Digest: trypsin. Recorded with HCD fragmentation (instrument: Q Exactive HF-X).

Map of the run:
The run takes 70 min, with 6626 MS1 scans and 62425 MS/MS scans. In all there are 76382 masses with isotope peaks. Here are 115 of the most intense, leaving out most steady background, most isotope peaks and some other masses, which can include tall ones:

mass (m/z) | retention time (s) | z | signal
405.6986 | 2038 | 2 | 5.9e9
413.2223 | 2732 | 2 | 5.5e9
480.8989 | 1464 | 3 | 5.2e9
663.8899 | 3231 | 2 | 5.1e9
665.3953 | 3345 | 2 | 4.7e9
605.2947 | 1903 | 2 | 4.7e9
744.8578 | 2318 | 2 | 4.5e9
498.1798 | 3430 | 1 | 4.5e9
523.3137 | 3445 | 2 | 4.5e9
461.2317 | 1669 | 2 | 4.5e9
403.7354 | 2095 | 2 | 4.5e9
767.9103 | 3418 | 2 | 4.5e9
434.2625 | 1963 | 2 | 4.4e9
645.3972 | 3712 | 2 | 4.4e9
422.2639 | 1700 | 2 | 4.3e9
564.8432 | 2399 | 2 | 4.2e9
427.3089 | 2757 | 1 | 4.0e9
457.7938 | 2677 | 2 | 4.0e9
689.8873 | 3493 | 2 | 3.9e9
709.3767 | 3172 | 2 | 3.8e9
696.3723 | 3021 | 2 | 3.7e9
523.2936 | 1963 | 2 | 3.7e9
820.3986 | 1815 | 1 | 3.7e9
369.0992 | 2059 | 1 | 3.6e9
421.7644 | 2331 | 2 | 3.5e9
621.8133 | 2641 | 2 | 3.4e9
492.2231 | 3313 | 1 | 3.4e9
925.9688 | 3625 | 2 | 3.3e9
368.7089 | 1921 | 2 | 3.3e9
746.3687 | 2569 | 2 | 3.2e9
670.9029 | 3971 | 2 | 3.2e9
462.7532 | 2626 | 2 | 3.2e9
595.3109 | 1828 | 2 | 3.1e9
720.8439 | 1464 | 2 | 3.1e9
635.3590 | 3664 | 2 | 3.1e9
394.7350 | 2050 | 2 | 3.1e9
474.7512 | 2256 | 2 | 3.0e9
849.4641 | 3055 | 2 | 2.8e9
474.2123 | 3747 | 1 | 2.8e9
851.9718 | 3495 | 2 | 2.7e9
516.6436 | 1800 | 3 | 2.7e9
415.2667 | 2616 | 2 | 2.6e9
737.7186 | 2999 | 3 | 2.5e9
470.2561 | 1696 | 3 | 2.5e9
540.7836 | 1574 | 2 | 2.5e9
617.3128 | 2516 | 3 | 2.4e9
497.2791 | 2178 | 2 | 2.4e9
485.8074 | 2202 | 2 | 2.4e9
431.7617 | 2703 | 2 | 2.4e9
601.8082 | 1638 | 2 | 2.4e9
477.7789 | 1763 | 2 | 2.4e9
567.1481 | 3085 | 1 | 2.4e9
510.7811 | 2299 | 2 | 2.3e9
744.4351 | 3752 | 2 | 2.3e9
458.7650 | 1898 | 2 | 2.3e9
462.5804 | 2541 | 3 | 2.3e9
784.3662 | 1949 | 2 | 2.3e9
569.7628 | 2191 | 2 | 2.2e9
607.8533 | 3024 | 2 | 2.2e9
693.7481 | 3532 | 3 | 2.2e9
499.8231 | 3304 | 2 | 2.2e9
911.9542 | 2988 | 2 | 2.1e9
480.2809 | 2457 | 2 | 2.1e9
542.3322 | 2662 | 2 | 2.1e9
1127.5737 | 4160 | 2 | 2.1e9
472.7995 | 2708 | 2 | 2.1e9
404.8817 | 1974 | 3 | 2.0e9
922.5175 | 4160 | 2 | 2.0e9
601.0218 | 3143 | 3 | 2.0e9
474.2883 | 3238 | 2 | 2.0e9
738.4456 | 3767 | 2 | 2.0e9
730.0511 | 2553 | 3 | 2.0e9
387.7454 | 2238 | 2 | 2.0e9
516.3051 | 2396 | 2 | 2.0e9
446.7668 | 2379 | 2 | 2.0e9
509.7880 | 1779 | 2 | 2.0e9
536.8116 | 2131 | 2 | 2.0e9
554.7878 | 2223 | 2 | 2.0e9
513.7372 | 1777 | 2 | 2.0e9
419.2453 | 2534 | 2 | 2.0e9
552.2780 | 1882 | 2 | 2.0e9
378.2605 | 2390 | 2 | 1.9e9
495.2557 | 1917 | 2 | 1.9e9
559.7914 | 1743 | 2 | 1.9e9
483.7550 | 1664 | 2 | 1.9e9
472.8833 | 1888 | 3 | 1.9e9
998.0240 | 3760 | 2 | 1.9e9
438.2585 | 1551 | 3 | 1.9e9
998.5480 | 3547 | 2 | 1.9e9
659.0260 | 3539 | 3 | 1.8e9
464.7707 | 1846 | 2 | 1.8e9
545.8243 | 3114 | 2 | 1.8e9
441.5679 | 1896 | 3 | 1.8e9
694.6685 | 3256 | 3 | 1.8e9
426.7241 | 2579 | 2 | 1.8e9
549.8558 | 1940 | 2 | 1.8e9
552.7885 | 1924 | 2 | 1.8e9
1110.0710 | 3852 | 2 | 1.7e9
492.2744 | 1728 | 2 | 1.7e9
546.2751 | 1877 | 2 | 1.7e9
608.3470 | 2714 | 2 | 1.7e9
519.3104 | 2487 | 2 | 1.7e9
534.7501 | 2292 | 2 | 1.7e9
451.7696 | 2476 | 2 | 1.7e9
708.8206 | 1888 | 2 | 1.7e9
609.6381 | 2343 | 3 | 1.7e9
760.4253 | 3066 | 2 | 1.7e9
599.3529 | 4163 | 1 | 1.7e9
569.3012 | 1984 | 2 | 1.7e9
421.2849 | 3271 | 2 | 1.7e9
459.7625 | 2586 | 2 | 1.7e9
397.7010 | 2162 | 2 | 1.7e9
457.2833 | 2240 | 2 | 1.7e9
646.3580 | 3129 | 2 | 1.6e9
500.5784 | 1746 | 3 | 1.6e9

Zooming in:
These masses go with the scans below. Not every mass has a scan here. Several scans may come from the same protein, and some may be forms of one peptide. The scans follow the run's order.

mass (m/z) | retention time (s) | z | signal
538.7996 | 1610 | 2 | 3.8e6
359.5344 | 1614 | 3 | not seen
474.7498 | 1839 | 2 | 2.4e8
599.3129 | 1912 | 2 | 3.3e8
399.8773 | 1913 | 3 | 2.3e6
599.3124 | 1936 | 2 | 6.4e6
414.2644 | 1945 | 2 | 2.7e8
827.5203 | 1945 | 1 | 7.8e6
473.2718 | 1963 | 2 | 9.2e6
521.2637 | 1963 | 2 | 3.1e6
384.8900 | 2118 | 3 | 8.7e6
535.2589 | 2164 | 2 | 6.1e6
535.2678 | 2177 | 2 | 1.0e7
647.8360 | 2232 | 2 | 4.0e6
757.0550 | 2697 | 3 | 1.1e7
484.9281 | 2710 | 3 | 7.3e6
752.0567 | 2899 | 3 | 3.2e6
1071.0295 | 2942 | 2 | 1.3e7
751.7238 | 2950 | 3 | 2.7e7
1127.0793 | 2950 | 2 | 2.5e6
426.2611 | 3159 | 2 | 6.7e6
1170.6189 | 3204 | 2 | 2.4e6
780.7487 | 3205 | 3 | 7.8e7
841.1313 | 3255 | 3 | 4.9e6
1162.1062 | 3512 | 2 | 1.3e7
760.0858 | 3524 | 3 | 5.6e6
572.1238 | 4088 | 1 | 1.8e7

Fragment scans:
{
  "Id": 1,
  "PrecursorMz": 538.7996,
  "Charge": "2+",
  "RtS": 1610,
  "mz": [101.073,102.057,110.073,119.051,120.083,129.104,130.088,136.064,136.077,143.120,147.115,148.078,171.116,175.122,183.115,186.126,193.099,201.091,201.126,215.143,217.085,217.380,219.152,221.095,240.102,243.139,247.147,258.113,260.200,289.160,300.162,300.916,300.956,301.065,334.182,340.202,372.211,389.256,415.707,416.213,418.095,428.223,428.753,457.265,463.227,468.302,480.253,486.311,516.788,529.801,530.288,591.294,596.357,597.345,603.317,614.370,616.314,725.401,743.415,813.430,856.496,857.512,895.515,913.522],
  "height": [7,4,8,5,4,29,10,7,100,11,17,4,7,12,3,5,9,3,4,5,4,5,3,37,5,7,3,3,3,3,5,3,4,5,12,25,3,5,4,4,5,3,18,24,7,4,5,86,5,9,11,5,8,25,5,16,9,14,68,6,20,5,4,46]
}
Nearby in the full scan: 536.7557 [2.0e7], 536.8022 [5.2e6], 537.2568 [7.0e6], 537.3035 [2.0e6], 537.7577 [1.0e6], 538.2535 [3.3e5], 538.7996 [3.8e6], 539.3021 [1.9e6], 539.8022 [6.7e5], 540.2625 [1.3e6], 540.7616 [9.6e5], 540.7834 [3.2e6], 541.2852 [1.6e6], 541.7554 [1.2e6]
Peptide: YGIEQPGGKK (confidence 0.99)
Source protein: Phosphate/phosphite/phosphonate ABC transporter substrate-binding protein (RAK27_07230, A0AAW9JT57)
Peak assignments: {"147.115": "y1", "389.256": "y4", "486.311": "y5", "614.370": "y6", "743.415": "y7", "372.211": "y7 2+", "856.496": "y8", "428.753": "y8 2+", "913.522": "y9", "457.265": "y9 2+", "221.095": "b2", "334.182": "b3", "463.227": "b4", "129.104": "y1-H2O", "130.088": "y1-NH3", "597.345": "y6-NH3", "725.401": "y7-H2O", "895.515": "y9-H2O", "193.099": "a2", "530.288": "precursor-NH3 2+", "143.120": "int GI-CO", "171.116": "int GI", "186.126": "int GK", "215.143": "int IE-CO", "240.102": "int EQ-H2O", "243.139": "int IE", "258.113": "int EQ", "300.162": "int GIE", "340.202": "int PGGK", "428.223": "int GIEQ", "101.073": "imm. Q", "102.057": "imm. E", "136.077": "imm. Y"}

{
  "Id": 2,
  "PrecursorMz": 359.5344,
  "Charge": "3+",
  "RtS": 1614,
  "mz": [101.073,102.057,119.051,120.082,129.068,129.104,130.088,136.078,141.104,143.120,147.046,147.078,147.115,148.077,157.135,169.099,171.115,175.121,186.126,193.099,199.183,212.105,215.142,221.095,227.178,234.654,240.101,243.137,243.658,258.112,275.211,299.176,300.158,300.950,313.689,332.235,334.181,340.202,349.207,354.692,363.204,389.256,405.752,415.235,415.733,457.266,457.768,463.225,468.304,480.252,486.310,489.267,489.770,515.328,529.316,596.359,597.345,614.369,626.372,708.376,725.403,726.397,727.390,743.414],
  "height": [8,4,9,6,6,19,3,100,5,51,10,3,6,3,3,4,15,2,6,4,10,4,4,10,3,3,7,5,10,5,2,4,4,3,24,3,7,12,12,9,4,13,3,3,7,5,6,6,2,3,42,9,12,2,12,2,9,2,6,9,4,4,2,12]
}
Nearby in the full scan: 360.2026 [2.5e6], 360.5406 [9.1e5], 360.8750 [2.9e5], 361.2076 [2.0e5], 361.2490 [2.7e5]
Same neutral mass as scan 1, in a different charge state and at about the same time. Shared peaks include that scan's b3, b4, y1, y4, y5, y6, y7 and y9 2+.
Peptide: YGIEQPGGKK (confidence 0.99)
Source protein: Phosphate/phosphite/phosphonate ABC transporter substrate-binding protein (RAK27_07230, A0AAW9JT57)
Peak assignments: {"147.115": "y1", "275.211": "y2", "332.235": "y3", "389.256": "y4", "486.310": "y5", "243.658": "y5 2+", "614.369": "y6", "743.414": "y7", "457.266": "y9 2+", "221.095": "b2", "334.181": "b3", "463.225": "b4", "129.104": "y1-H2O", "130.088": "y1-NH3", "597.345": "y6-NH3", "299.176": "y6-NH3 2+", "725.403": "y7-H2O", "363.204": "y7-H2O 2+", "193.099": "a2", "143.120": "int GI-CO", "171.115": "int GI", "186.126": "int GK", "212.105": "int PGG", "215.142": "int IE-CO", "240.101": "int EQ-H2O", "243.137": "int IE", "258.112": "int EQ", "300.158": "int GIE", "340.202": "int PGGK", "101.073": "imm. Q", "102.057": "imm. E", "136.078": "imm. Y"}

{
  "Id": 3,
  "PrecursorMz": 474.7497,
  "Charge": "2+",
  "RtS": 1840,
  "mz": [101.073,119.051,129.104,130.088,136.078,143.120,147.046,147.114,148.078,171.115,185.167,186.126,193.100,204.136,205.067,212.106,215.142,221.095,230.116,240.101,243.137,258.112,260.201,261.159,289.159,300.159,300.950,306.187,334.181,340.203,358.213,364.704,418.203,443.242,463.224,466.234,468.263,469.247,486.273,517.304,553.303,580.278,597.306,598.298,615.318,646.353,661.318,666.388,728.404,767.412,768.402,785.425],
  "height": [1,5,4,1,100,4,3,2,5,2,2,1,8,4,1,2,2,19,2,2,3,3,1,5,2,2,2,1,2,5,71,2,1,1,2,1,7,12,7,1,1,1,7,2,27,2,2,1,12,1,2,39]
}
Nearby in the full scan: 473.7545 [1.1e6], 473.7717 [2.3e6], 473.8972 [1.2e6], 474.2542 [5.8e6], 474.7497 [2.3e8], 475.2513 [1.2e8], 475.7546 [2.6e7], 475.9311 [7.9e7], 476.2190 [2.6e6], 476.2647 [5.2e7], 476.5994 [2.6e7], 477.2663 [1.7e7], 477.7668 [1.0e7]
Against scan 2, this peptide measures about 128.10 Da lighter. Recurring here: scan 2's b2, b3, b4 and y1. Moved by the same mass: that scan's y3 to 204.136 (y2 here), y4 to 261.159 (y3 here), y5 to 358.213 (y4 here), y6 to 486.273 (y5 here), y7 to 615.318 (y6 here).
Peptide: YGIEQPGGK (confidence 0.99)
Source protein: Phosphate/phosphite/phosphonate ABC transporter substrate-binding protein (RAK27_07230, A0AAW9JT57)
Peak assignments: {"147.114": "y1", "204.136": "y2", "261.159": "y3", "358.213": "y4", "486.273": "y5", "615.318": "y6", "728.404": "y7", "364.704": "y7 2+", "785.425": "y8", "221.095": "b2", "334.181": "b3", "463.224": "b4", "129.104": "y1-H2O", "130.088": "y1-NH3", "186.126": "y2-H2O", "340.203": "y4-H2O", "469.247": "y5-NH3", "597.306": "y6-H2O", "767.412": "y8-H2O", "768.402": "y8-NH3", "193.100": "a2", "306.187": "a3", "466.234": "precursor-NH3 2+", "143.120": "int GI-CO", "171.115": "int GI", "212.106": "int PGG", "215.142": "int IE-CO", "230.116": "int EQ-CO", "240.101": "int EQ-H2O", "243.137": "int IE", "258.112": "int EQ", "300.159": "int GIE", "101.073": "imm. Q", "136.078": "imm. Y"}

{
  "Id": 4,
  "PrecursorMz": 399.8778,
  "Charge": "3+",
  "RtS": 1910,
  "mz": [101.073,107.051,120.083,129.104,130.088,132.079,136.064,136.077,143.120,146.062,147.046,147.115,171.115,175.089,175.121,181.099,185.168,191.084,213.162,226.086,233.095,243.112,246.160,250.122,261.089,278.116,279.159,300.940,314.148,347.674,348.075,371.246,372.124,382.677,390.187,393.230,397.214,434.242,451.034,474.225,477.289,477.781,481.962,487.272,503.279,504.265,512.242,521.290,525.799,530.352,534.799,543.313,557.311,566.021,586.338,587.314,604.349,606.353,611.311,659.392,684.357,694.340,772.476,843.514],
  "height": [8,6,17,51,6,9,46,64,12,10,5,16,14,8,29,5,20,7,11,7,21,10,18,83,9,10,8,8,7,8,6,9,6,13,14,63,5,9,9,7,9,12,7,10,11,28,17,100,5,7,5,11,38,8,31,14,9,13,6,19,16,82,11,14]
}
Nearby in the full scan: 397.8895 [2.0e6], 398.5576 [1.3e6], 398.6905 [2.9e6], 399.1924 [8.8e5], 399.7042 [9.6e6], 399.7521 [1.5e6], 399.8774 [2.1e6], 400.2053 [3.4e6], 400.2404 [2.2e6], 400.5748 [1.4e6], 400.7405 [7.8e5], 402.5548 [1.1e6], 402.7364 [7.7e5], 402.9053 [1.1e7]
Peptide: KTDELVDSYK (confidence 0.90)
Source protein: Phosphate/phosphite/phosphonate ABC transporter substrate-binding protein (RAK27_07230, A0AAW9JT57)
Peak assignments: {"147.115": "y1", "397.214": "y3", "512.242": "y4", "611.311": "y5", "474.225": "b4", "587.314": "b5", "129.104": "y1-H2O", "130.088": "y1-NH3", "136.077": "imm. Y"}

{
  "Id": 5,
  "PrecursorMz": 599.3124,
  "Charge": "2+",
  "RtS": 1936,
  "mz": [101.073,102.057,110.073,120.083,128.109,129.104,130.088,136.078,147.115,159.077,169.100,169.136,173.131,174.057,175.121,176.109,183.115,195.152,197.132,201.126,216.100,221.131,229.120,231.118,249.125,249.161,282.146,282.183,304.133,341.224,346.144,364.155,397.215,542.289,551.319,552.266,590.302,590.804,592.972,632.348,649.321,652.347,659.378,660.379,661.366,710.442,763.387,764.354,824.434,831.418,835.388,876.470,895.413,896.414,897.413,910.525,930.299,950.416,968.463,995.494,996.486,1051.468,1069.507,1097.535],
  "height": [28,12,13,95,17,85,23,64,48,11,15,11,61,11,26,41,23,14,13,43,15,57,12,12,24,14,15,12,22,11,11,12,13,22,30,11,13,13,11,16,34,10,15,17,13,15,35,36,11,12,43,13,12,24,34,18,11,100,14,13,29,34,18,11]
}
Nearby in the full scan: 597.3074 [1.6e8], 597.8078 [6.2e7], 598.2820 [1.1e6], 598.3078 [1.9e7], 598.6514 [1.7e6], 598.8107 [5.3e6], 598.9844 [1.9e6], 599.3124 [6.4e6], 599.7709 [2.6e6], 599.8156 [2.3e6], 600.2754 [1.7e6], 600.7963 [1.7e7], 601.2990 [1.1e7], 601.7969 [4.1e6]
Peptide: KTDELVDSYK (confidence 0.90)
Source protein: Phosphate/phosphite/phosphonate ABC transporter substrate-binding protein (RAK27_07230, A0AAW9JT57)
Peak assignments: {"147.115": "y1", "397.215": "y3", "968.463": "y8", "1069.507": "y9", "130.088": "y1-NH3", "590.302": "precursor-H2O 2+", "136.078": "imm. Y", "590.804": "precursor-H2O 2+ iso1"}

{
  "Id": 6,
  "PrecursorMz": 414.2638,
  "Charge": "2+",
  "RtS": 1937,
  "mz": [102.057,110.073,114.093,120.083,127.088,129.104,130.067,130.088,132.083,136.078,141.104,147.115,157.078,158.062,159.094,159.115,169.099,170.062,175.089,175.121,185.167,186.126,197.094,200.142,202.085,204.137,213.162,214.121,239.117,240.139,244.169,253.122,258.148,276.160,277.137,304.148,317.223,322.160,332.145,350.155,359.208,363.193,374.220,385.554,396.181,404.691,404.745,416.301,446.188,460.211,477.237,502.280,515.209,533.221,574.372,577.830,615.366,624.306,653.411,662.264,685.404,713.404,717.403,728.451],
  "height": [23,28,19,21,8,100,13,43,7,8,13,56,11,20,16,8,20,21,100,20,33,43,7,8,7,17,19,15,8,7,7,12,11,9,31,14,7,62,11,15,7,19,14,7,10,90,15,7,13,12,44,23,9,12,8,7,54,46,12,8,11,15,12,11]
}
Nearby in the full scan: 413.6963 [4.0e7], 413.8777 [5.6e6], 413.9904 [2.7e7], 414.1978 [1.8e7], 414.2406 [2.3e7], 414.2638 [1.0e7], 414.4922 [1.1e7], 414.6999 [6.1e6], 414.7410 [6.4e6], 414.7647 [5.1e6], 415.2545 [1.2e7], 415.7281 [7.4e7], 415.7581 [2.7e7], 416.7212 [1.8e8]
Peptide: VLLQAQR (confidence 0.90)
Source protein: Phosphate/phosphite/phosphonate ABC transporter substrate-binding protein (RAK27_07230, A0AAW9JT57)
Peak assignments: {"175.121": "y1", "374.220": "y3", "502.280": "y4", "615.366": "y5", "728.451": "y6", "213.162": "b2", "653.411": "b6", "185.167": "a2"}

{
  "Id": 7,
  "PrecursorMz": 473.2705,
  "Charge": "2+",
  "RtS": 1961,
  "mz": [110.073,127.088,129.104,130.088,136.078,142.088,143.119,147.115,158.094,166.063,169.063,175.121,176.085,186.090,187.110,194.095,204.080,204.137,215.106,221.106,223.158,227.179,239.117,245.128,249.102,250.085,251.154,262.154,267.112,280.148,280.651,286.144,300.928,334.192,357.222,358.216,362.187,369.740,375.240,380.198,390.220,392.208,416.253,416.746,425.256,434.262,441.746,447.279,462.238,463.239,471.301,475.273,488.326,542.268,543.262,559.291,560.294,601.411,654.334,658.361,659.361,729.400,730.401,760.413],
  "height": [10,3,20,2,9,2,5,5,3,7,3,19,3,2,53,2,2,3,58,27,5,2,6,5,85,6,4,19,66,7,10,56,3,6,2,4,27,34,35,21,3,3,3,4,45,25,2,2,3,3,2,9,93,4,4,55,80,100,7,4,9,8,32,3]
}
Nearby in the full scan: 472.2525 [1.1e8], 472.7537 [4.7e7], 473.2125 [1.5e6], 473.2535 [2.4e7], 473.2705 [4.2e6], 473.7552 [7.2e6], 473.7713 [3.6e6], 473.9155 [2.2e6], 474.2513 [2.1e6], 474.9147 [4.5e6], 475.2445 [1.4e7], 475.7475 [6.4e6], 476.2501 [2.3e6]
Peptide: unassigned

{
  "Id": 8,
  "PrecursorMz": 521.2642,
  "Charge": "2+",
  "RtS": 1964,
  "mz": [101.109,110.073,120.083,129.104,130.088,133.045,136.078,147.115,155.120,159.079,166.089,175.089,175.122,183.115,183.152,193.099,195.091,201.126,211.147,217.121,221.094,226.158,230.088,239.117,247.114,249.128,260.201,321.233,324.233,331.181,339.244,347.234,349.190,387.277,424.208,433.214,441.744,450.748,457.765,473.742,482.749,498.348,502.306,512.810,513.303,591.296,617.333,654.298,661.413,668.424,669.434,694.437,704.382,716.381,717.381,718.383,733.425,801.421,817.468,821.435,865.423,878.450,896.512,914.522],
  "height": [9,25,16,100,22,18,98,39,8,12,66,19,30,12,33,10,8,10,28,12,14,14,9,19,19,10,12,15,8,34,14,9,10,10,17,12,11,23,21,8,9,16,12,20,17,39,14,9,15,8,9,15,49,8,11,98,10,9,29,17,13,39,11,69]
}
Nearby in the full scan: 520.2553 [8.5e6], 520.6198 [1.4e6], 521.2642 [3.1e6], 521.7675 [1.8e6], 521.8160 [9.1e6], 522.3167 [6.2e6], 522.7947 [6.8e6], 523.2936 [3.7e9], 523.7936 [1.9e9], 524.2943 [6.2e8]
Peptide: YGC(cam)SNLTVK (confidence 0.50); else none of these (confidence 0.50)
Source protein: GntR family transcriptional regulator (RAK27_14740, A0AAW9K8V1), if the peptide is right
Peak assignments: {"147.115": "y1", "347.234": "y3", "878.450": "y8", "221.094": "b2", "130.088": "y1-NH3", "193.099": "a2", "136.078": "imm. Y"}

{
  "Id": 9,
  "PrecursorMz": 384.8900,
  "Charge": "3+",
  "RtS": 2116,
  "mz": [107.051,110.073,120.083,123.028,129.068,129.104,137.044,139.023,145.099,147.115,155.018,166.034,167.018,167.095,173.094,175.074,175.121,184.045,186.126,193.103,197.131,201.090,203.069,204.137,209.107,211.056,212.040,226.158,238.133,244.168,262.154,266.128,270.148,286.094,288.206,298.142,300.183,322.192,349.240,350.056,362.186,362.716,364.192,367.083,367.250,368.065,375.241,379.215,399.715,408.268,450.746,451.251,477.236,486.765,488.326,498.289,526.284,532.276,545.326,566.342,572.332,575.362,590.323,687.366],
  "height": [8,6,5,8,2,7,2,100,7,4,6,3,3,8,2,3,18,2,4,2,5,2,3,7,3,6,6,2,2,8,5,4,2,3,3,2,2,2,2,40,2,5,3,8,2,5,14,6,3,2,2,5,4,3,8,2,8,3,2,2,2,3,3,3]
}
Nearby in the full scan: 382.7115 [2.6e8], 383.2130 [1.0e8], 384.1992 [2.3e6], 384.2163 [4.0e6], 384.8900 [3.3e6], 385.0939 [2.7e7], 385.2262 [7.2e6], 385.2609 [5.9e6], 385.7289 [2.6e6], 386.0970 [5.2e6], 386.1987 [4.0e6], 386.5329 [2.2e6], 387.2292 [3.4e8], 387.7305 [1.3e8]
Peptide: QLIAHISADGK (confidence 0.90)
Source protein: NusG domain II-containing protein (RAK27_12670, A0AAW9K5M6)
Peak assignments: {"147.115": "y1", "204.137": "y2", "477.236": "y5", "590.323": "y6", "364.192": "y7 2+", "399.715": "y8 2+", "129.104": "y1-H2O", "186.126": "y2-H2O", "408.268": "b4-H2O", "545.326": "b5-H2O", "379.215": "precursor-NH3 3+", "110.073": "imm. H"}

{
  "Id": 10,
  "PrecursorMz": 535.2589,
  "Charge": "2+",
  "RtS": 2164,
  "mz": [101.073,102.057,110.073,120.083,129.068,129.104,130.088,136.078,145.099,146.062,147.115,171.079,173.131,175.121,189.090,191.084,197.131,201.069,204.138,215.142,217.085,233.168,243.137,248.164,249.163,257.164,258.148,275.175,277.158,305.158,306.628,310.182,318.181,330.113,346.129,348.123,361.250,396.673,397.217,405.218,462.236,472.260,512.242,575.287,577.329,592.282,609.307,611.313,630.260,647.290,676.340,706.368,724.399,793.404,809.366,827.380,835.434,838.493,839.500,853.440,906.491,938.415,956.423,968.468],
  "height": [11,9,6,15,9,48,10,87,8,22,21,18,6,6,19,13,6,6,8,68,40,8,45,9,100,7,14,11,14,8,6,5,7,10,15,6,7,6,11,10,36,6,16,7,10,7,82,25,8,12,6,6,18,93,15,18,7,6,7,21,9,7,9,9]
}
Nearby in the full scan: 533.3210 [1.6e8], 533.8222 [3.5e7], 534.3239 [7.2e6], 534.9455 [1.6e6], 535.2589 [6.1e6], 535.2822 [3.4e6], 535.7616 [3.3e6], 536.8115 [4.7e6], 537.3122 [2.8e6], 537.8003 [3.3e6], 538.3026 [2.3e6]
Compared with scan 5, this peptide measures about 128.11 Da lighter. Shared peaks include that scan's y1, y3 and y8.
Peptide: TDELVDSYK (confidence 0.90)
Source protein: Phosphate/phosphite/phosphonate ABC transporter substrate-binding protein (RAK27_07230, A0AAW9JT57)
Peak assignments: {"147.115": "y1", "310.182": "y2", "397.217": "y3", "512.242": "y4", "611.313": "y5", "724.399": "y6", "853.440": "y7", "968.468": "y8", "217.085": "b2", "346.129": "b3", "129.104": "y1-H2O", "130.088": "y1-NH3", "835.434": "y7-H2O", "189.090": "a2", "102.057": "imm. E", "136.078": "imm. Y"}

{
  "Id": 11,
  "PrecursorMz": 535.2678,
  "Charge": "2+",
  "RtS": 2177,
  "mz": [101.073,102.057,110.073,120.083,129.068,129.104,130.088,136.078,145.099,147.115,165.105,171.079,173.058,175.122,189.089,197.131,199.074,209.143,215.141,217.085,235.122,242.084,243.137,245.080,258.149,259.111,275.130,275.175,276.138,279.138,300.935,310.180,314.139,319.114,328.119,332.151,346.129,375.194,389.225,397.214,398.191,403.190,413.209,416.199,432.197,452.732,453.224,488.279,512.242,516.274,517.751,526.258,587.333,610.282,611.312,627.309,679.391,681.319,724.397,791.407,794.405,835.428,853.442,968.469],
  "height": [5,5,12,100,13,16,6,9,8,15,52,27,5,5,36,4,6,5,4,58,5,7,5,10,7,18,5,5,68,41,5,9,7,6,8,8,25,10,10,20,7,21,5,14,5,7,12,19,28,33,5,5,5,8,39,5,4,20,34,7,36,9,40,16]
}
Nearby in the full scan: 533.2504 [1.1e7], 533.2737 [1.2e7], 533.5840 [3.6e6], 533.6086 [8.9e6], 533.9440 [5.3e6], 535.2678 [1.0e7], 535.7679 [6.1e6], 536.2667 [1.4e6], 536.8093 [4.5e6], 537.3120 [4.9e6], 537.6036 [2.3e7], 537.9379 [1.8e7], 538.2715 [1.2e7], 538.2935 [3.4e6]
Same precursor as scan 10 and at about the same time. Recurring here: scan 10's y1, y2, y3, y4, y5, y6, y7 and y8.
Peptide: TDELVDSYK (confidence 0.90)
Source protein: Phosphate/phosphite/phosphonate ABC transporter substrate-binding protein (RAK27_07230, A0AAW9JT57)
Peak assignments: {"147.115": "y1", "310.180": "y2", "397.214": "y3", "512.242": "y4", "611.312": "y5", "724.397": "y6", "853.442": "y7", "968.469": "y8", "217.085": "b2", "346.129": "b3", "129.104": "y1-H2O", "130.088": "y1-NH3", "835.428": "y7-H2O", "199.074": "b2-H2O", "328.119": "b3-H2O", "189.089": "a2", "526.258": "precursor-H2O 2+", "102.057": "imm. E", "136.078": "imm. Y"}

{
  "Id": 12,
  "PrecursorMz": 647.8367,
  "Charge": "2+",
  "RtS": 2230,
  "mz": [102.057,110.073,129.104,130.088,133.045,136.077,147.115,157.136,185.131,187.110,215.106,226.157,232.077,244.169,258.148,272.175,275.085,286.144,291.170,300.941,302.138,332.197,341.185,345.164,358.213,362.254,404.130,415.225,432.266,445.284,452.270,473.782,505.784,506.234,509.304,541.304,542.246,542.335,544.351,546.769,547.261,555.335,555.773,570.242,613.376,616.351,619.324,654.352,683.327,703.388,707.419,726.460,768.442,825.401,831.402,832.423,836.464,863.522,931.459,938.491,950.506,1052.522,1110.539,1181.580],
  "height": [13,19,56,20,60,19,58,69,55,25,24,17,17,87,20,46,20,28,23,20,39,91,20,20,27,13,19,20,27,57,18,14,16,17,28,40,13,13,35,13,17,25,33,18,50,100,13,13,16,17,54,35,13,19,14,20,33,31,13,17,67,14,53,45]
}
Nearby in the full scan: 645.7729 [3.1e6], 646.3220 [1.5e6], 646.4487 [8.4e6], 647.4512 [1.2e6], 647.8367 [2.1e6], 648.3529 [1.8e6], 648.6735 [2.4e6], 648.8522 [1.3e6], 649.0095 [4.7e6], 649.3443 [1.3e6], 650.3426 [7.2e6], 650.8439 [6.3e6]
Peptide: IAC(cam)NEYVIGQK (confidence 0.99)
Source protein: GntR family transcriptional regulator (RAK27_14740, A0AAW9K8V1)
Peak assignments: {"147.115": "y1", "332.197": "y3", "445.284": "y4", "544.351": "y5", "707.419": "y6", "836.464": "y7", "950.506": "y8", "1110.539": "y9", "555.773": "y9 2+", "1181.580": "y10", "185.131": "b2", "345.164": "b3", "129.104": "y1-H2O", "130.088": "y1-NH3", "258.148": "y2-NH3", "546.769": "y9-H2O 2+", "547.261": "y9-NH3 2+", "570.242": "b5-H2O", "157.136": "a2", "404.130": "int C(cam)NE", "506.234": "int NEYV", "102.057": "imm. E", "133.045": "imm. C(cam)", "136.077": "imm. Y"}

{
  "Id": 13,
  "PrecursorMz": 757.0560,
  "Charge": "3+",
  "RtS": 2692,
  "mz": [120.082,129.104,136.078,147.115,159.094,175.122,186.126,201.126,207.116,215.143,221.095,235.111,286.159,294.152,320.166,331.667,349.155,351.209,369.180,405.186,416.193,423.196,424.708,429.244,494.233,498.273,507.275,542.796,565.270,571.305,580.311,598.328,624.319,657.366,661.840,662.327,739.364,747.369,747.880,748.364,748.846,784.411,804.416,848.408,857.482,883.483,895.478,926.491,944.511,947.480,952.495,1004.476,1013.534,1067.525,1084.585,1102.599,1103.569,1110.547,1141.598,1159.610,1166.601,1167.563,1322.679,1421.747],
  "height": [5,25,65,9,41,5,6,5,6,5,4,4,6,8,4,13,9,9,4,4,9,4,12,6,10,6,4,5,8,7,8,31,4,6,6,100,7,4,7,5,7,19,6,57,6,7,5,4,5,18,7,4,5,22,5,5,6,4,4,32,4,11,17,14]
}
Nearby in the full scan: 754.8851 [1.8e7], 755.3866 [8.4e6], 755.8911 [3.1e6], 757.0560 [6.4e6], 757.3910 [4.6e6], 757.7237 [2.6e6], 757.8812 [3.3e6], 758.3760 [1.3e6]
Peptide: KIATQDVTSSAGYVWPAAEM(ox)K (confidence 0.99)
Source protein: Phosphate/phosphite/phosphonate ABC transporter substrate-binding protein (RAK27_07230, A0AAW9JT57)
Peak assignments: {"147.115": "y1", "294.152": "y2", "423.196": "y3", "494.233": "y4", "565.270": "y5", "662.327": "y6", "331.667": "y6 2+", "848.408": "y7", "424.708": "y7 2+", "947.480": "y8", "1110.547": "y9", "1167.563": "y10", "657.366": "b6", "857.482": "b8", "429.244": "b8 2+", "944.511": "b9", "1159.610": "b12", "580.311": "b12 2+", "1322.679": "b13", "661.840": "b13 2+", "1421.747": "b14", "804.416": "b15 2+", "129.104": "y1-H2O", "405.186": "y3-H2O", "598.328": "y6-CH4SO", "784.411": "y7-CH4SO", "416.193": "y7-NH3 2+", "883.483": "y8-CH4SO", "1103.569": "y10-CH4SO", "748.364": "y14-H2O 2+", "748.846": "y14-NH3 2+", "1013.534": "b10-H2O", "507.275": "b10-H2O 2+", "1084.585": "b11-H2O", "542.796": "b11-H2O 2+", "1141.598": "b12-H2O", "571.305": "b12-H2O 2+", "201.126": "int VT", "221.095": "int GY", "286.159": "int VW", "320.166": "int GYV", "369.180": "int PAAE", "136.078": "imm. Y", "159.094": "imm. W"}

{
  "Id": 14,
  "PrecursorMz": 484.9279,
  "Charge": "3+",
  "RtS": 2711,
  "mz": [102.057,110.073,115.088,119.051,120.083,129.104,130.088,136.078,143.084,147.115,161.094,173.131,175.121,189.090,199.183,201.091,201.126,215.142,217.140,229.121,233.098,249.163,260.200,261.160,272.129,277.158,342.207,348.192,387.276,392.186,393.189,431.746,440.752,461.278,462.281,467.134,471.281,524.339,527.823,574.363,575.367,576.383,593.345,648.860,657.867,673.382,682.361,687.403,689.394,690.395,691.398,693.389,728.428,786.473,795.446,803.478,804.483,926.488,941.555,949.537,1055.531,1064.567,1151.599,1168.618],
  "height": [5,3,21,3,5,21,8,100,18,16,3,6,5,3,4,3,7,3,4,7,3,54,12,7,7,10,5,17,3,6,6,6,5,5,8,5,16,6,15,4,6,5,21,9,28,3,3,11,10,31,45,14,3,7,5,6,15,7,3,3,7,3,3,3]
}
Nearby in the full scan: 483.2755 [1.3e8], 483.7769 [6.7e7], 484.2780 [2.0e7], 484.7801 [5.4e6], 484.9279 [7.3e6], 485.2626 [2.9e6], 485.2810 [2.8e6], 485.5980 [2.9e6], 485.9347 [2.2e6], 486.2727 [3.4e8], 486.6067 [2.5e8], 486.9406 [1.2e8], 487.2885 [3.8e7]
Peptide: ISTSDYVYHIVR (confidence 0.99)
Source protein: GntR family transcriptional regulator (RAK27_14740, A0AAW9K8V1)
Peak assignments: {"175.121": "y1", "387.276": "y3", "524.339": "y4", "687.403": "y5", "786.473": "y6", "949.537": "y7", "1064.567": "y8", "1151.599": "y9", "201.126": "b2", "173.131": "a2", "110.073": "imm. H", "136.078": "imm. Y"}

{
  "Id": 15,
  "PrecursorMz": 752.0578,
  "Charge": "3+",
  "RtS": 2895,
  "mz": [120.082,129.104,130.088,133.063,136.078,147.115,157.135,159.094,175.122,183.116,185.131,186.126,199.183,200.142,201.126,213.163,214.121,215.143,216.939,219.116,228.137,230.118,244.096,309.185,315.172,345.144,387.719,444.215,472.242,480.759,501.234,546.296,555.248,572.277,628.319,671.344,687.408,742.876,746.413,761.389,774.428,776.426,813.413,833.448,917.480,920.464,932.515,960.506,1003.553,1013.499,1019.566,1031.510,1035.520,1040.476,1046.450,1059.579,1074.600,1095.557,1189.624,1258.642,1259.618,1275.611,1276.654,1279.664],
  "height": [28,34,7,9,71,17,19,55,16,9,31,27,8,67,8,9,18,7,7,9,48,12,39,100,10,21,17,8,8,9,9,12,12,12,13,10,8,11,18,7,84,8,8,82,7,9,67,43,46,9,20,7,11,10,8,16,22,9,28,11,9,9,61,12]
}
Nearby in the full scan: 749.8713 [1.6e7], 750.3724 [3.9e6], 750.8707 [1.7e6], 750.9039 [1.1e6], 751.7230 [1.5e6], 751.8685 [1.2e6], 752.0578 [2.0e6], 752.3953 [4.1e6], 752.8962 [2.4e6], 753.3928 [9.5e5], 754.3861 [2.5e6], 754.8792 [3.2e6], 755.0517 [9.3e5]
Peptide: IATQDVTSSAGYVWPAAEMKK at M+1 (confidence 0.90)
Source protein: Phosphate/phosphite/phosphonate ABC transporter substrate-binding protein (RAK27_07230, A0AAW9JT57)
Peak assignments: {"147.115": "y1", "774.428": "y7", "387.719": "y7 2+", "960.506": "y8", "480.759": "y8 2+", "1059.579": "y9", "1279.664": "y11", "813.413": "y15 2+", "920.464": "y17 2+", "185.131": "b2", "1031.510": "b11", "129.104": "y1-H2O", "130.088": "y1-NH3", "472.242": "y8-NH3 2+", "1013.499": "b11-H2O", "157.135": "a2", "345.144": "int TQD", "444.215": "int TQDV", "628.319": "int PAAEMK", "136.078": "imm. Y", "159.094": "imm. W"}

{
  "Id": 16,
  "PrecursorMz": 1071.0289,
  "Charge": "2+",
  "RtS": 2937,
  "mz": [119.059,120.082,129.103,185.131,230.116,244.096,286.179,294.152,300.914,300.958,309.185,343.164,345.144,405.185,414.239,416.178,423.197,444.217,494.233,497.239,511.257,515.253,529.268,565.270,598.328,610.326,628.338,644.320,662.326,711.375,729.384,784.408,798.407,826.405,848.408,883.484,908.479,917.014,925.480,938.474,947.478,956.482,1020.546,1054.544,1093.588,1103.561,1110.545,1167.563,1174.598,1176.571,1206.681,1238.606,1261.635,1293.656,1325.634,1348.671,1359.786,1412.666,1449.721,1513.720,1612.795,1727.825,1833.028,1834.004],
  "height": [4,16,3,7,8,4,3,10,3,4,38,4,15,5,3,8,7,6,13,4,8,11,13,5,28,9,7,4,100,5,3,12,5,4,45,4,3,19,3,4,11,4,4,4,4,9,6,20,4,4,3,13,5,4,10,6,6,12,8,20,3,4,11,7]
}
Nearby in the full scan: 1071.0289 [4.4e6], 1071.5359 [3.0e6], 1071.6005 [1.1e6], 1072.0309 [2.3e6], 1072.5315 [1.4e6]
Compared with scan 13, the neutral mass is about 128.10 Da lighter. Recurring here: scan 13's y3, y4, y5, y6, y7, y8, y9 and y10. Shifted by that mass: scan 13's b6 to 529.268 (b5 here), b8 to 729.384 (b7 here), b14 to 1293.656 (b13 here).
Peptide: IATQDVTSSAGYVWPAAEM(ox)K (confidence 0.99)
Source protein: Phosphate/phosphite/phosphonate ABC transporter substrate-binding protein (RAK27_07230, A0AAW9JT57)
Peak assignments: {"294.152": "y2", "423.197": "y3", "494.233": "y4", "565.270": "y5", "662.326": "y6", "848.408": "y7", "947.478": "y8", "1110.545": "y9", "1167.563": "y10", "1238.606": "y11", "1325.634": "y12", "1412.666": "y13", "1513.720": "y14", "1612.795": "y15", "1727.825": "y16", "185.131": "b2", "286.179": "b3", "414.239": "b4", "529.268": "b5", "628.338": "b6", "729.384": "b7", "1293.656": "b13", "129.103": "y1-H2O", "405.185": "y3-H2O", "598.328": "y6-CH4SO", "644.320": "y6-H2O", "784.408": "y7-CH4SO", "883.484": "y8-CH4SO", "1103.561": "y10-CH4SO", "1174.598": "y11-CH4SO", "1261.635": "y12-CH4SO", "1348.671": "y13-CH4SO", "1449.721": "y14-CH4SO", "511.257": "b5-H2O", "610.326": "b6-H2O", "711.375": "b7-H2O", "798.407": "b8-H2O", "956.482": "b10-H2O", "1176.571": "b12-H2O", "230.116": "int TQ", "244.096": "int QD", "343.164": "int QDV", "345.144": "int TQD", "444.217": "int TQDV"}

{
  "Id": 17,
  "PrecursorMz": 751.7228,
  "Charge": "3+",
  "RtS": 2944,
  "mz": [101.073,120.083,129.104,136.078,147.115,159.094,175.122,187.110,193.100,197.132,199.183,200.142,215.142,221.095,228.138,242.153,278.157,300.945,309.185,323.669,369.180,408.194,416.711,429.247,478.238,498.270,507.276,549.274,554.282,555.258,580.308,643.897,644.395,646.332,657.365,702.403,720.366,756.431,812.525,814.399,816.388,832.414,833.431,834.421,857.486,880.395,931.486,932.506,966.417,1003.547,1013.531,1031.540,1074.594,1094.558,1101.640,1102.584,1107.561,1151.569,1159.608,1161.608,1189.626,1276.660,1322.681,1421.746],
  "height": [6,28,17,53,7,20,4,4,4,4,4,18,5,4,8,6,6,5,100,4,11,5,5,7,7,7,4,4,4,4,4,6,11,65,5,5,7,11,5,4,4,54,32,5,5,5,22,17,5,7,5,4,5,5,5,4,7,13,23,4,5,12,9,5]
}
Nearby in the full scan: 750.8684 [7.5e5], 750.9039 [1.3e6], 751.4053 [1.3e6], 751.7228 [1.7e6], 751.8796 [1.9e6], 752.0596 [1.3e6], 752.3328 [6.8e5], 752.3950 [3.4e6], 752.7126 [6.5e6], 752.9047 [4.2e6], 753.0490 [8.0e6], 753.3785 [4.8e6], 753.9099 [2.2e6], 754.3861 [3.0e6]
Compared with scan 13, this peptide measures about 16.00 Da lighter. Shared peaks include scan 13's b6, b8, b8 2+, b12, b12 2+, b13, b14 and y1. Moved by the same mass, divided by the ion's charge: that scan's y2 to 278.157, y4 to 478.238, y5 to 549.274, y6 to 646.332, y6 2+ to 323.669.
Peptide: KIATQDVTSSAGYVWPAAEMK (confidence 0.99)
Source protein: Phosphate/phosphite/phosphonate ABC transporter substrate-binding protein (RAK27_07230, A0AAW9JT57)
Peak assignments: {"147.115": "y1", "278.157": "y2", "478.238": "y4", "549.274": "y5", "646.332": "y6", "323.669": "y6 2+", "832.414": "y7", "416.711": "y7 2+", "931.486": "y8", "1094.558": "y9", "1151.569": "y10", "657.365": "b6", "756.431": "b7", "857.486": "b8", "429.247": "b8 2+", "1031.540": "b10", "1102.584": "b11", "1159.608": "b12", "580.308": "b12 2+", "1322.681": "b13", "1421.746": "b14", "129.104": "y1-H2O", "814.399": "y7-H2O", "408.194": "y7-NH3 2+", "1013.531": "b10-H2O", "507.276": "b10-H2O 2+", "1074.594": "a11", "193.100": "int GY-CO", "221.095": "int GY", "369.180": "int PAAE", "101.073": "imm. Q", "136.078": "imm. Y", "159.094": "imm. W"}

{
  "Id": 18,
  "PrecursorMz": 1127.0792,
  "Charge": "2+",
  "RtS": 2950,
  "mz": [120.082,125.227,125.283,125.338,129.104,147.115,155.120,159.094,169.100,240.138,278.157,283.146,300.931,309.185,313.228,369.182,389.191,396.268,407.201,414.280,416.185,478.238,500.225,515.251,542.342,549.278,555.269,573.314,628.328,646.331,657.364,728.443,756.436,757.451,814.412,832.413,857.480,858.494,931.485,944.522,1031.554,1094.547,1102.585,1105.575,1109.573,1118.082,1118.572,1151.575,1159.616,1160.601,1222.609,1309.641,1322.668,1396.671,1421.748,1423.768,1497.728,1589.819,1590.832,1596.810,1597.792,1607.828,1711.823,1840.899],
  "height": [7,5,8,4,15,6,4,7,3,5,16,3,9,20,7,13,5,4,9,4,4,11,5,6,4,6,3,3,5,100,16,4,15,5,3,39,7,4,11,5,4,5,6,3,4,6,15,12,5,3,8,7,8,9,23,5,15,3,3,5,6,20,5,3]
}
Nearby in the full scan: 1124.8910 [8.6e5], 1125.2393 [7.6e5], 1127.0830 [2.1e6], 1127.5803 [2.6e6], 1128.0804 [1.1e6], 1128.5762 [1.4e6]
The same neutral mass as scan 17, at another charge and at about the same time. The peaks in common include that scan's y2, y4, y5, y6, y7, y8, y9 and y10.
Peptide: KIATQDVTSSAGYVWPAAEMK (confidence 0.99)
Source protein: Phosphate/phosphite/phosphonate ABC transporter substrate-binding protein (RAK27_07230, A0AAW9JT57)
Peak assignments: {"147.115": "y1", "278.157": "y2", "407.201": "y3", "478.238": "y4", "549.278": "y5", "646.331": "y6", "832.413": "y7", "931.485": "y8", "1094.547": "y9", "1151.575": "y10", "1222.609": "y11", "1309.641": "y12", "1396.671": "y13", "1497.728": "y14", "1596.810": "y15", "1711.823": "y16", "313.228": "b3", "414.280": "b4", "542.342": "b5", "657.364": "b6", "756.436": "b7", "857.480": "b8", "944.522": "b9", "1031.554": "b10", "1102.585": "b11", "1159.616": "b12", "1322.668": "b13", "1421.748": "b14", "1607.828": "b15", "129.104": "y1-H2O", "389.191": "y3-H2O", "628.328": "y6-H2O", "814.412": "y7-H2O", "396.268": "b4-H2O", "1589.819": "b15-H2O", "728.443": "a7", "1118.082": "precursor-H2O 2+", "1118.572": "precursor-NH3 2+", "169.100": "int PA", "240.138": "int PAA", "369.182": "int PAAE", "416.185": "int ATQD", "500.225": "int PAAEM", "159.094": "imm. W", "1590.832": "b15-H2O iso1"}

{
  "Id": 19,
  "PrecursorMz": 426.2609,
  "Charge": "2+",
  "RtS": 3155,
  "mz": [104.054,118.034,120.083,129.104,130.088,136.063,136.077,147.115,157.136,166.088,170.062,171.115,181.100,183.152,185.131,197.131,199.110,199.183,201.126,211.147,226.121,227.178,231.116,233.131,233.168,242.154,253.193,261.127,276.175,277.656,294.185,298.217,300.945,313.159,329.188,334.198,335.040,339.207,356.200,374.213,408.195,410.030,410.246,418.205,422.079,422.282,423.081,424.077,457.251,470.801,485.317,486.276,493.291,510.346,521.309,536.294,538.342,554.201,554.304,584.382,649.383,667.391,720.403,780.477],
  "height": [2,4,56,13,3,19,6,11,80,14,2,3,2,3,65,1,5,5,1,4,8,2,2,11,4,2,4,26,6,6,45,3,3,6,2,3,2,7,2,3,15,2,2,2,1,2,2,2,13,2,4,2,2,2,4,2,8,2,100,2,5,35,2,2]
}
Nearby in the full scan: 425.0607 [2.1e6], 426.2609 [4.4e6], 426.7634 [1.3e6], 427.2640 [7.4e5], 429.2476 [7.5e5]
Peptide: ALIPYFK (confidence 0.99)
Source protein: NusG domain II-containing protein (RAK27_12670, A0AAW9K5M6)
Peak assignments: {"147.115": "y1", "294.185": "y2", "457.251": "y3", "554.304": "y4", "277.656": "y4 2+", "667.391": "y5", "334.198": "y5 2+", "780.477": "y6", "185.131": "b2", "298.217": "b3", "129.104": "y1-H2O", "130.088": "y1-NH3", "276.175": "y2-H2O", "536.294": "y4-H2O", "157.136": "a2", "183.152": "int IP-CO", "199.183": "int LI-CO", "211.147": "int IP", "227.178": "int LI", "233.131": "int PY-CO", "261.127": "int PY", "374.213": "int IPY", "408.195": "int PYF", "120.083": "imm. F", "136.077": "imm. Y"}

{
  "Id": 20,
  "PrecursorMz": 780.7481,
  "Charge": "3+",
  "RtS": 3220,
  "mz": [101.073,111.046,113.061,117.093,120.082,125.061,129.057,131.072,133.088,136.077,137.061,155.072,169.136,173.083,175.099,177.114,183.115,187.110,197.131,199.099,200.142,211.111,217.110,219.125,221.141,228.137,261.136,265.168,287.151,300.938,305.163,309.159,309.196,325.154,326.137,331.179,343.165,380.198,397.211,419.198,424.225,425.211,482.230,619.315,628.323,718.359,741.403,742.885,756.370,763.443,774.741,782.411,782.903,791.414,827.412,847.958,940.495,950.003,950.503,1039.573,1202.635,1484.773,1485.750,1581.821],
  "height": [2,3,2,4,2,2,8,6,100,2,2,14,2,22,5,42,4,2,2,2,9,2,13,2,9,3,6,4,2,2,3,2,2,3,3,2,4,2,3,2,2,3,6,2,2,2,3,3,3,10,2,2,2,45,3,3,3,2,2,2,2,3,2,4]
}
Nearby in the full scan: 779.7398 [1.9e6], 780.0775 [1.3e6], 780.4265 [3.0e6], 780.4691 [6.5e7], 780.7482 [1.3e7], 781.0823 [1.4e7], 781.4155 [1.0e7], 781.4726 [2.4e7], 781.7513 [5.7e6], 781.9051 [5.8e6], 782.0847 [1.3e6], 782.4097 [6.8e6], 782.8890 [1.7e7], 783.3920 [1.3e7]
Peptide: QVDVGFLPPNAYVLAHEQSGAK (confidence 0.99)
Source protein: Phosphate/phosphite/phosphonate ABC transporter substrate-binding protein (RAK27_07230, A0AAW9JT57)
Peak assignments: {"619.315": "y6", "756.370": "y7", "827.412": "y8", "940.495": "y9", "1039.573": "y10", "1202.635": "y11", "1484.773": "y14", "742.885": "y14 2+", "1581.821": "y15", "791.414": "y15 2+", "847.958": "y16 2+", "950.003": "y18 2+", "228.137": "b2", "343.165": "b3", "782.411": "y15-H2O 2+", "782.903": "y15-NH3 2+", "211.111": "b2-NH3", "325.154": "b3-H2O", "326.137": "b3-NH3", "424.225": "b4-H2O", "425.211": "b4-NH3", "482.230": "b5-NH3", "628.323": "b6-H2O", "741.403": "b7-H2O", "101.073": "a1", "200.142": "a2", "774.741": "precursor-H2O 3+", "309.159": "int PPN", "380.198": "int PPNA", "419.198": "int DVGF", "120.082": "imm. F", "136.077": "imm. Y", "950.503": "y18 2+ iso1"}

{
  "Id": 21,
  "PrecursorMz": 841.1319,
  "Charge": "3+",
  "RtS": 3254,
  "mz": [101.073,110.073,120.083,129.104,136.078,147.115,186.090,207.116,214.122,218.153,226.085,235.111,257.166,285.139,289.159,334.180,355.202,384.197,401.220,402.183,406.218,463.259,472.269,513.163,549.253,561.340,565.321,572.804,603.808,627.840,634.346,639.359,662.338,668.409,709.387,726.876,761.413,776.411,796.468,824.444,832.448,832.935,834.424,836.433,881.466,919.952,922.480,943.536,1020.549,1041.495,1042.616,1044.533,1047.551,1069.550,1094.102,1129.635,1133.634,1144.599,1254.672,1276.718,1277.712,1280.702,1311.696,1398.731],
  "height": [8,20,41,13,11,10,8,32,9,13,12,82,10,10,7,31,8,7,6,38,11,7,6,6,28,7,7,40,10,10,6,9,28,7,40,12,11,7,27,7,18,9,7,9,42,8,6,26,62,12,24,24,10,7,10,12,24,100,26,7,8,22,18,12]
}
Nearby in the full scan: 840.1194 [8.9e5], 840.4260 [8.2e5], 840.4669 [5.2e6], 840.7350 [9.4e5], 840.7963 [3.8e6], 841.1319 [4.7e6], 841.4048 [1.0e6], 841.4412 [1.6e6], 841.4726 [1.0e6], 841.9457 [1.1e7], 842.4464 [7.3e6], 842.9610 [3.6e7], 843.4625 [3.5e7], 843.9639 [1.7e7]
Peptide: AYVPEKLTVQFVPSQAAETLEAK at M+2 (confidence 0.90)
Source protein: Phosphate/phosphite/phosphonate ABC transporter substrate-binding protein (RAK27_07230, A0AAW9JT57)
Peak assignments: {"147.115": "y1", "218.153": "y2", "761.413": "y7", "832.448": "y8", "1047.551": "y10", "1144.599": "y11", "572.804": "y11 2+", "235.111": "b2", "334.180": "b3", "1129.635": "b10", "565.321": "b10 2+", "1276.718": "b11", "129.104": "y1-H2O", "207.116": "a2", "355.202": "int PEK", "668.409": "int PEKLTV", "101.073": "imm. Q", "120.083": "imm. F", "136.078": "imm. Y", "1277.712": "b11 iso1"}

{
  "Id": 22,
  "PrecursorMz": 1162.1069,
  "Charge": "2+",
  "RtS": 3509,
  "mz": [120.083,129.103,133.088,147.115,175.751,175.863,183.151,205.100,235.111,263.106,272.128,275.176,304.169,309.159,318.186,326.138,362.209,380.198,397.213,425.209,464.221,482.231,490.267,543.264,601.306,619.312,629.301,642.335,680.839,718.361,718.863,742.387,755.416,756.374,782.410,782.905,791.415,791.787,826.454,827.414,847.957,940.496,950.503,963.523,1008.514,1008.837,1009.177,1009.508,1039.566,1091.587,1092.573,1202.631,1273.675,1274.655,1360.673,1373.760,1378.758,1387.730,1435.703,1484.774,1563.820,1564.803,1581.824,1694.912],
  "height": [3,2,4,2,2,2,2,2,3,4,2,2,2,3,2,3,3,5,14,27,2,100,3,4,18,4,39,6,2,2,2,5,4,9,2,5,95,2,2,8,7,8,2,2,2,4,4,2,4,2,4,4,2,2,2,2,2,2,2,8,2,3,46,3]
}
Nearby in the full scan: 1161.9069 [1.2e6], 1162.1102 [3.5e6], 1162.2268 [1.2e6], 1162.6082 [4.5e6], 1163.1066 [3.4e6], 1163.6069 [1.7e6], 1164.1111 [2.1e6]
Against scan 20, the neutral mass is about 17.02 Da lighter. Shared peaks include scan 20's y8, y9, y10, y11, y14, y15, y15 2+ and y16 2+. Moved by the same mass: that scan's b3 to 326.138.
Peptide: (pyro)-QVDVGFLPPNAYVLAHEQSGAK (confidence 0.99)
Source protein: Phosphate/phosphite/phosphonate ABC transporter substrate-binding protein (RAK27_07230, A0AAW9JT57)
Peak assignments: {"147.115": "y1", "275.176": "y3", "362.209": "y4", "490.267": "y5", "619.312": "y6", "756.374": "y7", "827.414": "y8", "940.496": "y9", "1039.566": "y10", "1202.631": "y11", "1273.675": "y12", "1484.774": "y14", "1581.824": "y15", "791.415": "y15 2+", "1694.912": "y16", "847.957": "y16 2+", "326.138": "b3", "425.209": "b4", "482.231": "b5", "629.301": "b6", "742.387": "b7", "129.103": "y1-H2O", "601.306": "y6-H2O", "1563.820": "y15-H2O", "1564.803": "y15-NH3", "782.410": "y15-H2O 2+", "782.905": "y15-NH3 2+", "464.221": "b5-H2O", "397.213": "a4", "205.100": "int GF", "235.111": "int AY", "272.128": "int DVG", "304.169": "int VGF", "309.159": "int PPN", "318.186": "int GFL", "380.198": "int PPNA", "543.264": "int PPNAY", "642.335": "int PPNAYV", "120.083": "imm. F"}

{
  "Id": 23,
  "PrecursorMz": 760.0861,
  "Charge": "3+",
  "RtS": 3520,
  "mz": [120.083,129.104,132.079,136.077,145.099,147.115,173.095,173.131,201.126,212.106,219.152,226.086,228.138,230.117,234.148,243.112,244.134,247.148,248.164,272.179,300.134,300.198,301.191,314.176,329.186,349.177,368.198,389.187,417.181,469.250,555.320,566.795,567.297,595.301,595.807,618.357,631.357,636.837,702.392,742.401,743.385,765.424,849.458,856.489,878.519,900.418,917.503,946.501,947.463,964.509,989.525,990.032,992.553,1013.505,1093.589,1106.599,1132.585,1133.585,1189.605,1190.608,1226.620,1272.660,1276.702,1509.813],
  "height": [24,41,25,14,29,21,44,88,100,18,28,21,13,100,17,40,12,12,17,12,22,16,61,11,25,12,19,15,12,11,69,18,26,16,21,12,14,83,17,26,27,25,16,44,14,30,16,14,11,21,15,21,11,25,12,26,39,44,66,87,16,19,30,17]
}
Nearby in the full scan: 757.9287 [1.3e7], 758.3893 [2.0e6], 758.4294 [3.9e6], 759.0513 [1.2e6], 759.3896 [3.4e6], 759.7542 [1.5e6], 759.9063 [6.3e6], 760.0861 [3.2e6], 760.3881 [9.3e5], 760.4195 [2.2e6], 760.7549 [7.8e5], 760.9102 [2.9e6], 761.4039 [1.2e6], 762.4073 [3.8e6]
Peptide: SLVSGPNIGLLNVLGEEHVDSK at M+1 (confidence 0.90)
Source protein: GntR family transcriptional regulator (RAK27_14740, A0AAW9K8V1)
Peak assignments: {"147.115": "y1", "234.148": "y2", "349.177": "y3", "900.418": "y8", "1013.505": "y9", "1226.620": "y11", "1509.813": "y14", "917.503": "y17 2+", "989.525": "y19 2+", "201.126": "b2", "300.198": "b3", "129.104": "y1-H2O", "567.297": "y5-H2O", "173.131": "a2", "244.134": "int VSG", "990.032": "y19 2+ iso1"}

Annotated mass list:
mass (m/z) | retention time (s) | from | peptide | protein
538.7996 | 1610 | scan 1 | YGIEQPGGKK | Phosphate/phosphite/phosphonate ABC transporter substrate-binding protein (A0AAW9JT57)
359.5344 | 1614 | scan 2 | YGIEQPGGKK | Phosphate/phosphite/phosphonate ABC transporter substrate-binding protein (A0AAW9JT57)
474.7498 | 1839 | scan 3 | YGIEQPGGK | Phosphate/phosphite/phosphonate ABC transporter substrate-binding protein (A0AAW9JT57)
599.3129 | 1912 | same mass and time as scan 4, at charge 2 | KTDELVDSYK | Phosphate/phosphite/phosphonate ABC transporter substrate-binding protein (A0AAW9JT57)
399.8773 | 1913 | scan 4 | KTDELVDSYK | Phosphate/phosphite/phosphonate ABC transporter substrate-binding protein (A0AAW9JT57)
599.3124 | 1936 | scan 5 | KTDELVDSYK | Phosphate/phosphite/phosphonate ABC transporter substrate-binding protein (A0AAW9JT57)
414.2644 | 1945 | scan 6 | VLLQAQR | Phosphate/phosphite/phosphonate ABC transporter substrate-binding protein (A0AAW9JT57)
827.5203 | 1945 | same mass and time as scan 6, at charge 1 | VLLQAQR | Phosphate/phosphite/phosphonate ABC transporter substrate-binding protein (A0AAW9JT57)
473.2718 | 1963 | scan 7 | unknown | -
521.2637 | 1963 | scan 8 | YGC(cam)SNLTVK (only a guess) | GntR family transcriptional regulator (A0AAW9K8V1), if the peptide is right
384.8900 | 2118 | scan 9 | QLIAHISADGK | NusG domain II-containing protein (A0AAW9K5M6)
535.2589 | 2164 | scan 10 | TDELVDSYK | Phosphate/phosphite/phosphonate ABC transporter substrate-binding protein (A0AAW9JT57)
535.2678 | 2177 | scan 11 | TDELVDSYK | Phosphate/phosphite/phosphonate ABC transporter substrate-binding protein (A0AAW9JT57)
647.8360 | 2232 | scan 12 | IAC(cam)NEYVIGQK | GntR family transcriptional regulator (A0AAW9K8V1)
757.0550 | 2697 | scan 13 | KIATQDVTSSAGYVWPAAEM(ox)K | Phosphate/phosphite/phosphonate ABC transporter substrate-binding protein (A0AAW9JT57)
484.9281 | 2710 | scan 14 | ISTSDYVYHIVR | GntR family transcriptional regulator (A0AAW9K8V1)
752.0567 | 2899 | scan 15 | IATQDVTSSAGYVWPAAEMKK at M+1 | Phosphate/phosphite/phosphonate ABC transporter substrate-binding protein (A0AAW9JT57)
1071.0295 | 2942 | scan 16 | IATQDVTSSAGYVWPAAEM(ox)K | Phosphate/phosphite/phosphonate ABC transporter substrate-binding protein (A0AAW9JT57)
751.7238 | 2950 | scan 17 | KIATQDVTSSAGYVWPAAEMK | Phosphate/phosphite/phosphonate ABC transporter substrate-binding protein (A0AAW9JT57)
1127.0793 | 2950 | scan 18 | KIATQDVTSSAGYVWPAAEMK | Phosphate/phosphite/phosphonate ABC transporter substrate-binding protein (A0AAW9JT57)
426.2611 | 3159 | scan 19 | ALIPYFK | NusG domain II-containing protein (A0AAW9K5M6)
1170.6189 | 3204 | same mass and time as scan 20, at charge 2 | QVDVGFLPPNAYVLAHEQSGAK | Phosphate/phosphite/phosphonate ABC transporter substrate-binding protein (A0AAW9JT57)
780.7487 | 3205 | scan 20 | QVDVGFLPPNAYVLAHEQSGAK | Phosphate/phosphite/phosphonate ABC transporter substrate-binding protein (A0AAW9JT57)
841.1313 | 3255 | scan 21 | AYVPEKLTVQFVPSQAAETLEAK at M+2 | Phosphate/phosphite/phosphonate ABC transporter substrate-binding protein (A0AAW9JT57)
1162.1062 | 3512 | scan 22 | (pyro)-QVDVGFLPPNAYVLAHEQSGAK | Phosphate/phosphite/phosphonate ABC transporter substrate-binding protein (A0AAW9JT57)
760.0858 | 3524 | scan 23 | SLVSGPNIGLLNVLGEEHVDSK at M+1 | GntR family transcriptional regulator (A0AAW9K8V1)
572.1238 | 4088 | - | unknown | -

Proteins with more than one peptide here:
- Scans 1, 2, 3, 4, 5, 6, 10, 11, 13, 15, 16, 17, 18, 20, 21 and 22: 10 peptides of Phosphate/phosphite/phosphonate ABC transporter substrate-binding protein (RAK27_07230, A0AAW9JT57). These scans cover residues 35-57, 92-139 and 160-181 of its 309 residues.
- Scans 9 and 19: 2 peptides of NusG domain II-containing protein (RAK27_12670, A0AAW9K5M6). These scans cover residues 7-13 and 54-64 of its 160 residues.
- Scans 12, 14 and 23: 3 peptides of GntR family transcriptional regulator (RAK27_14740, A0AAW9K8V1). These scans cover residues 18-28, 77-98 and 117-128 of its 237 residues. Scan 8 may belong here too.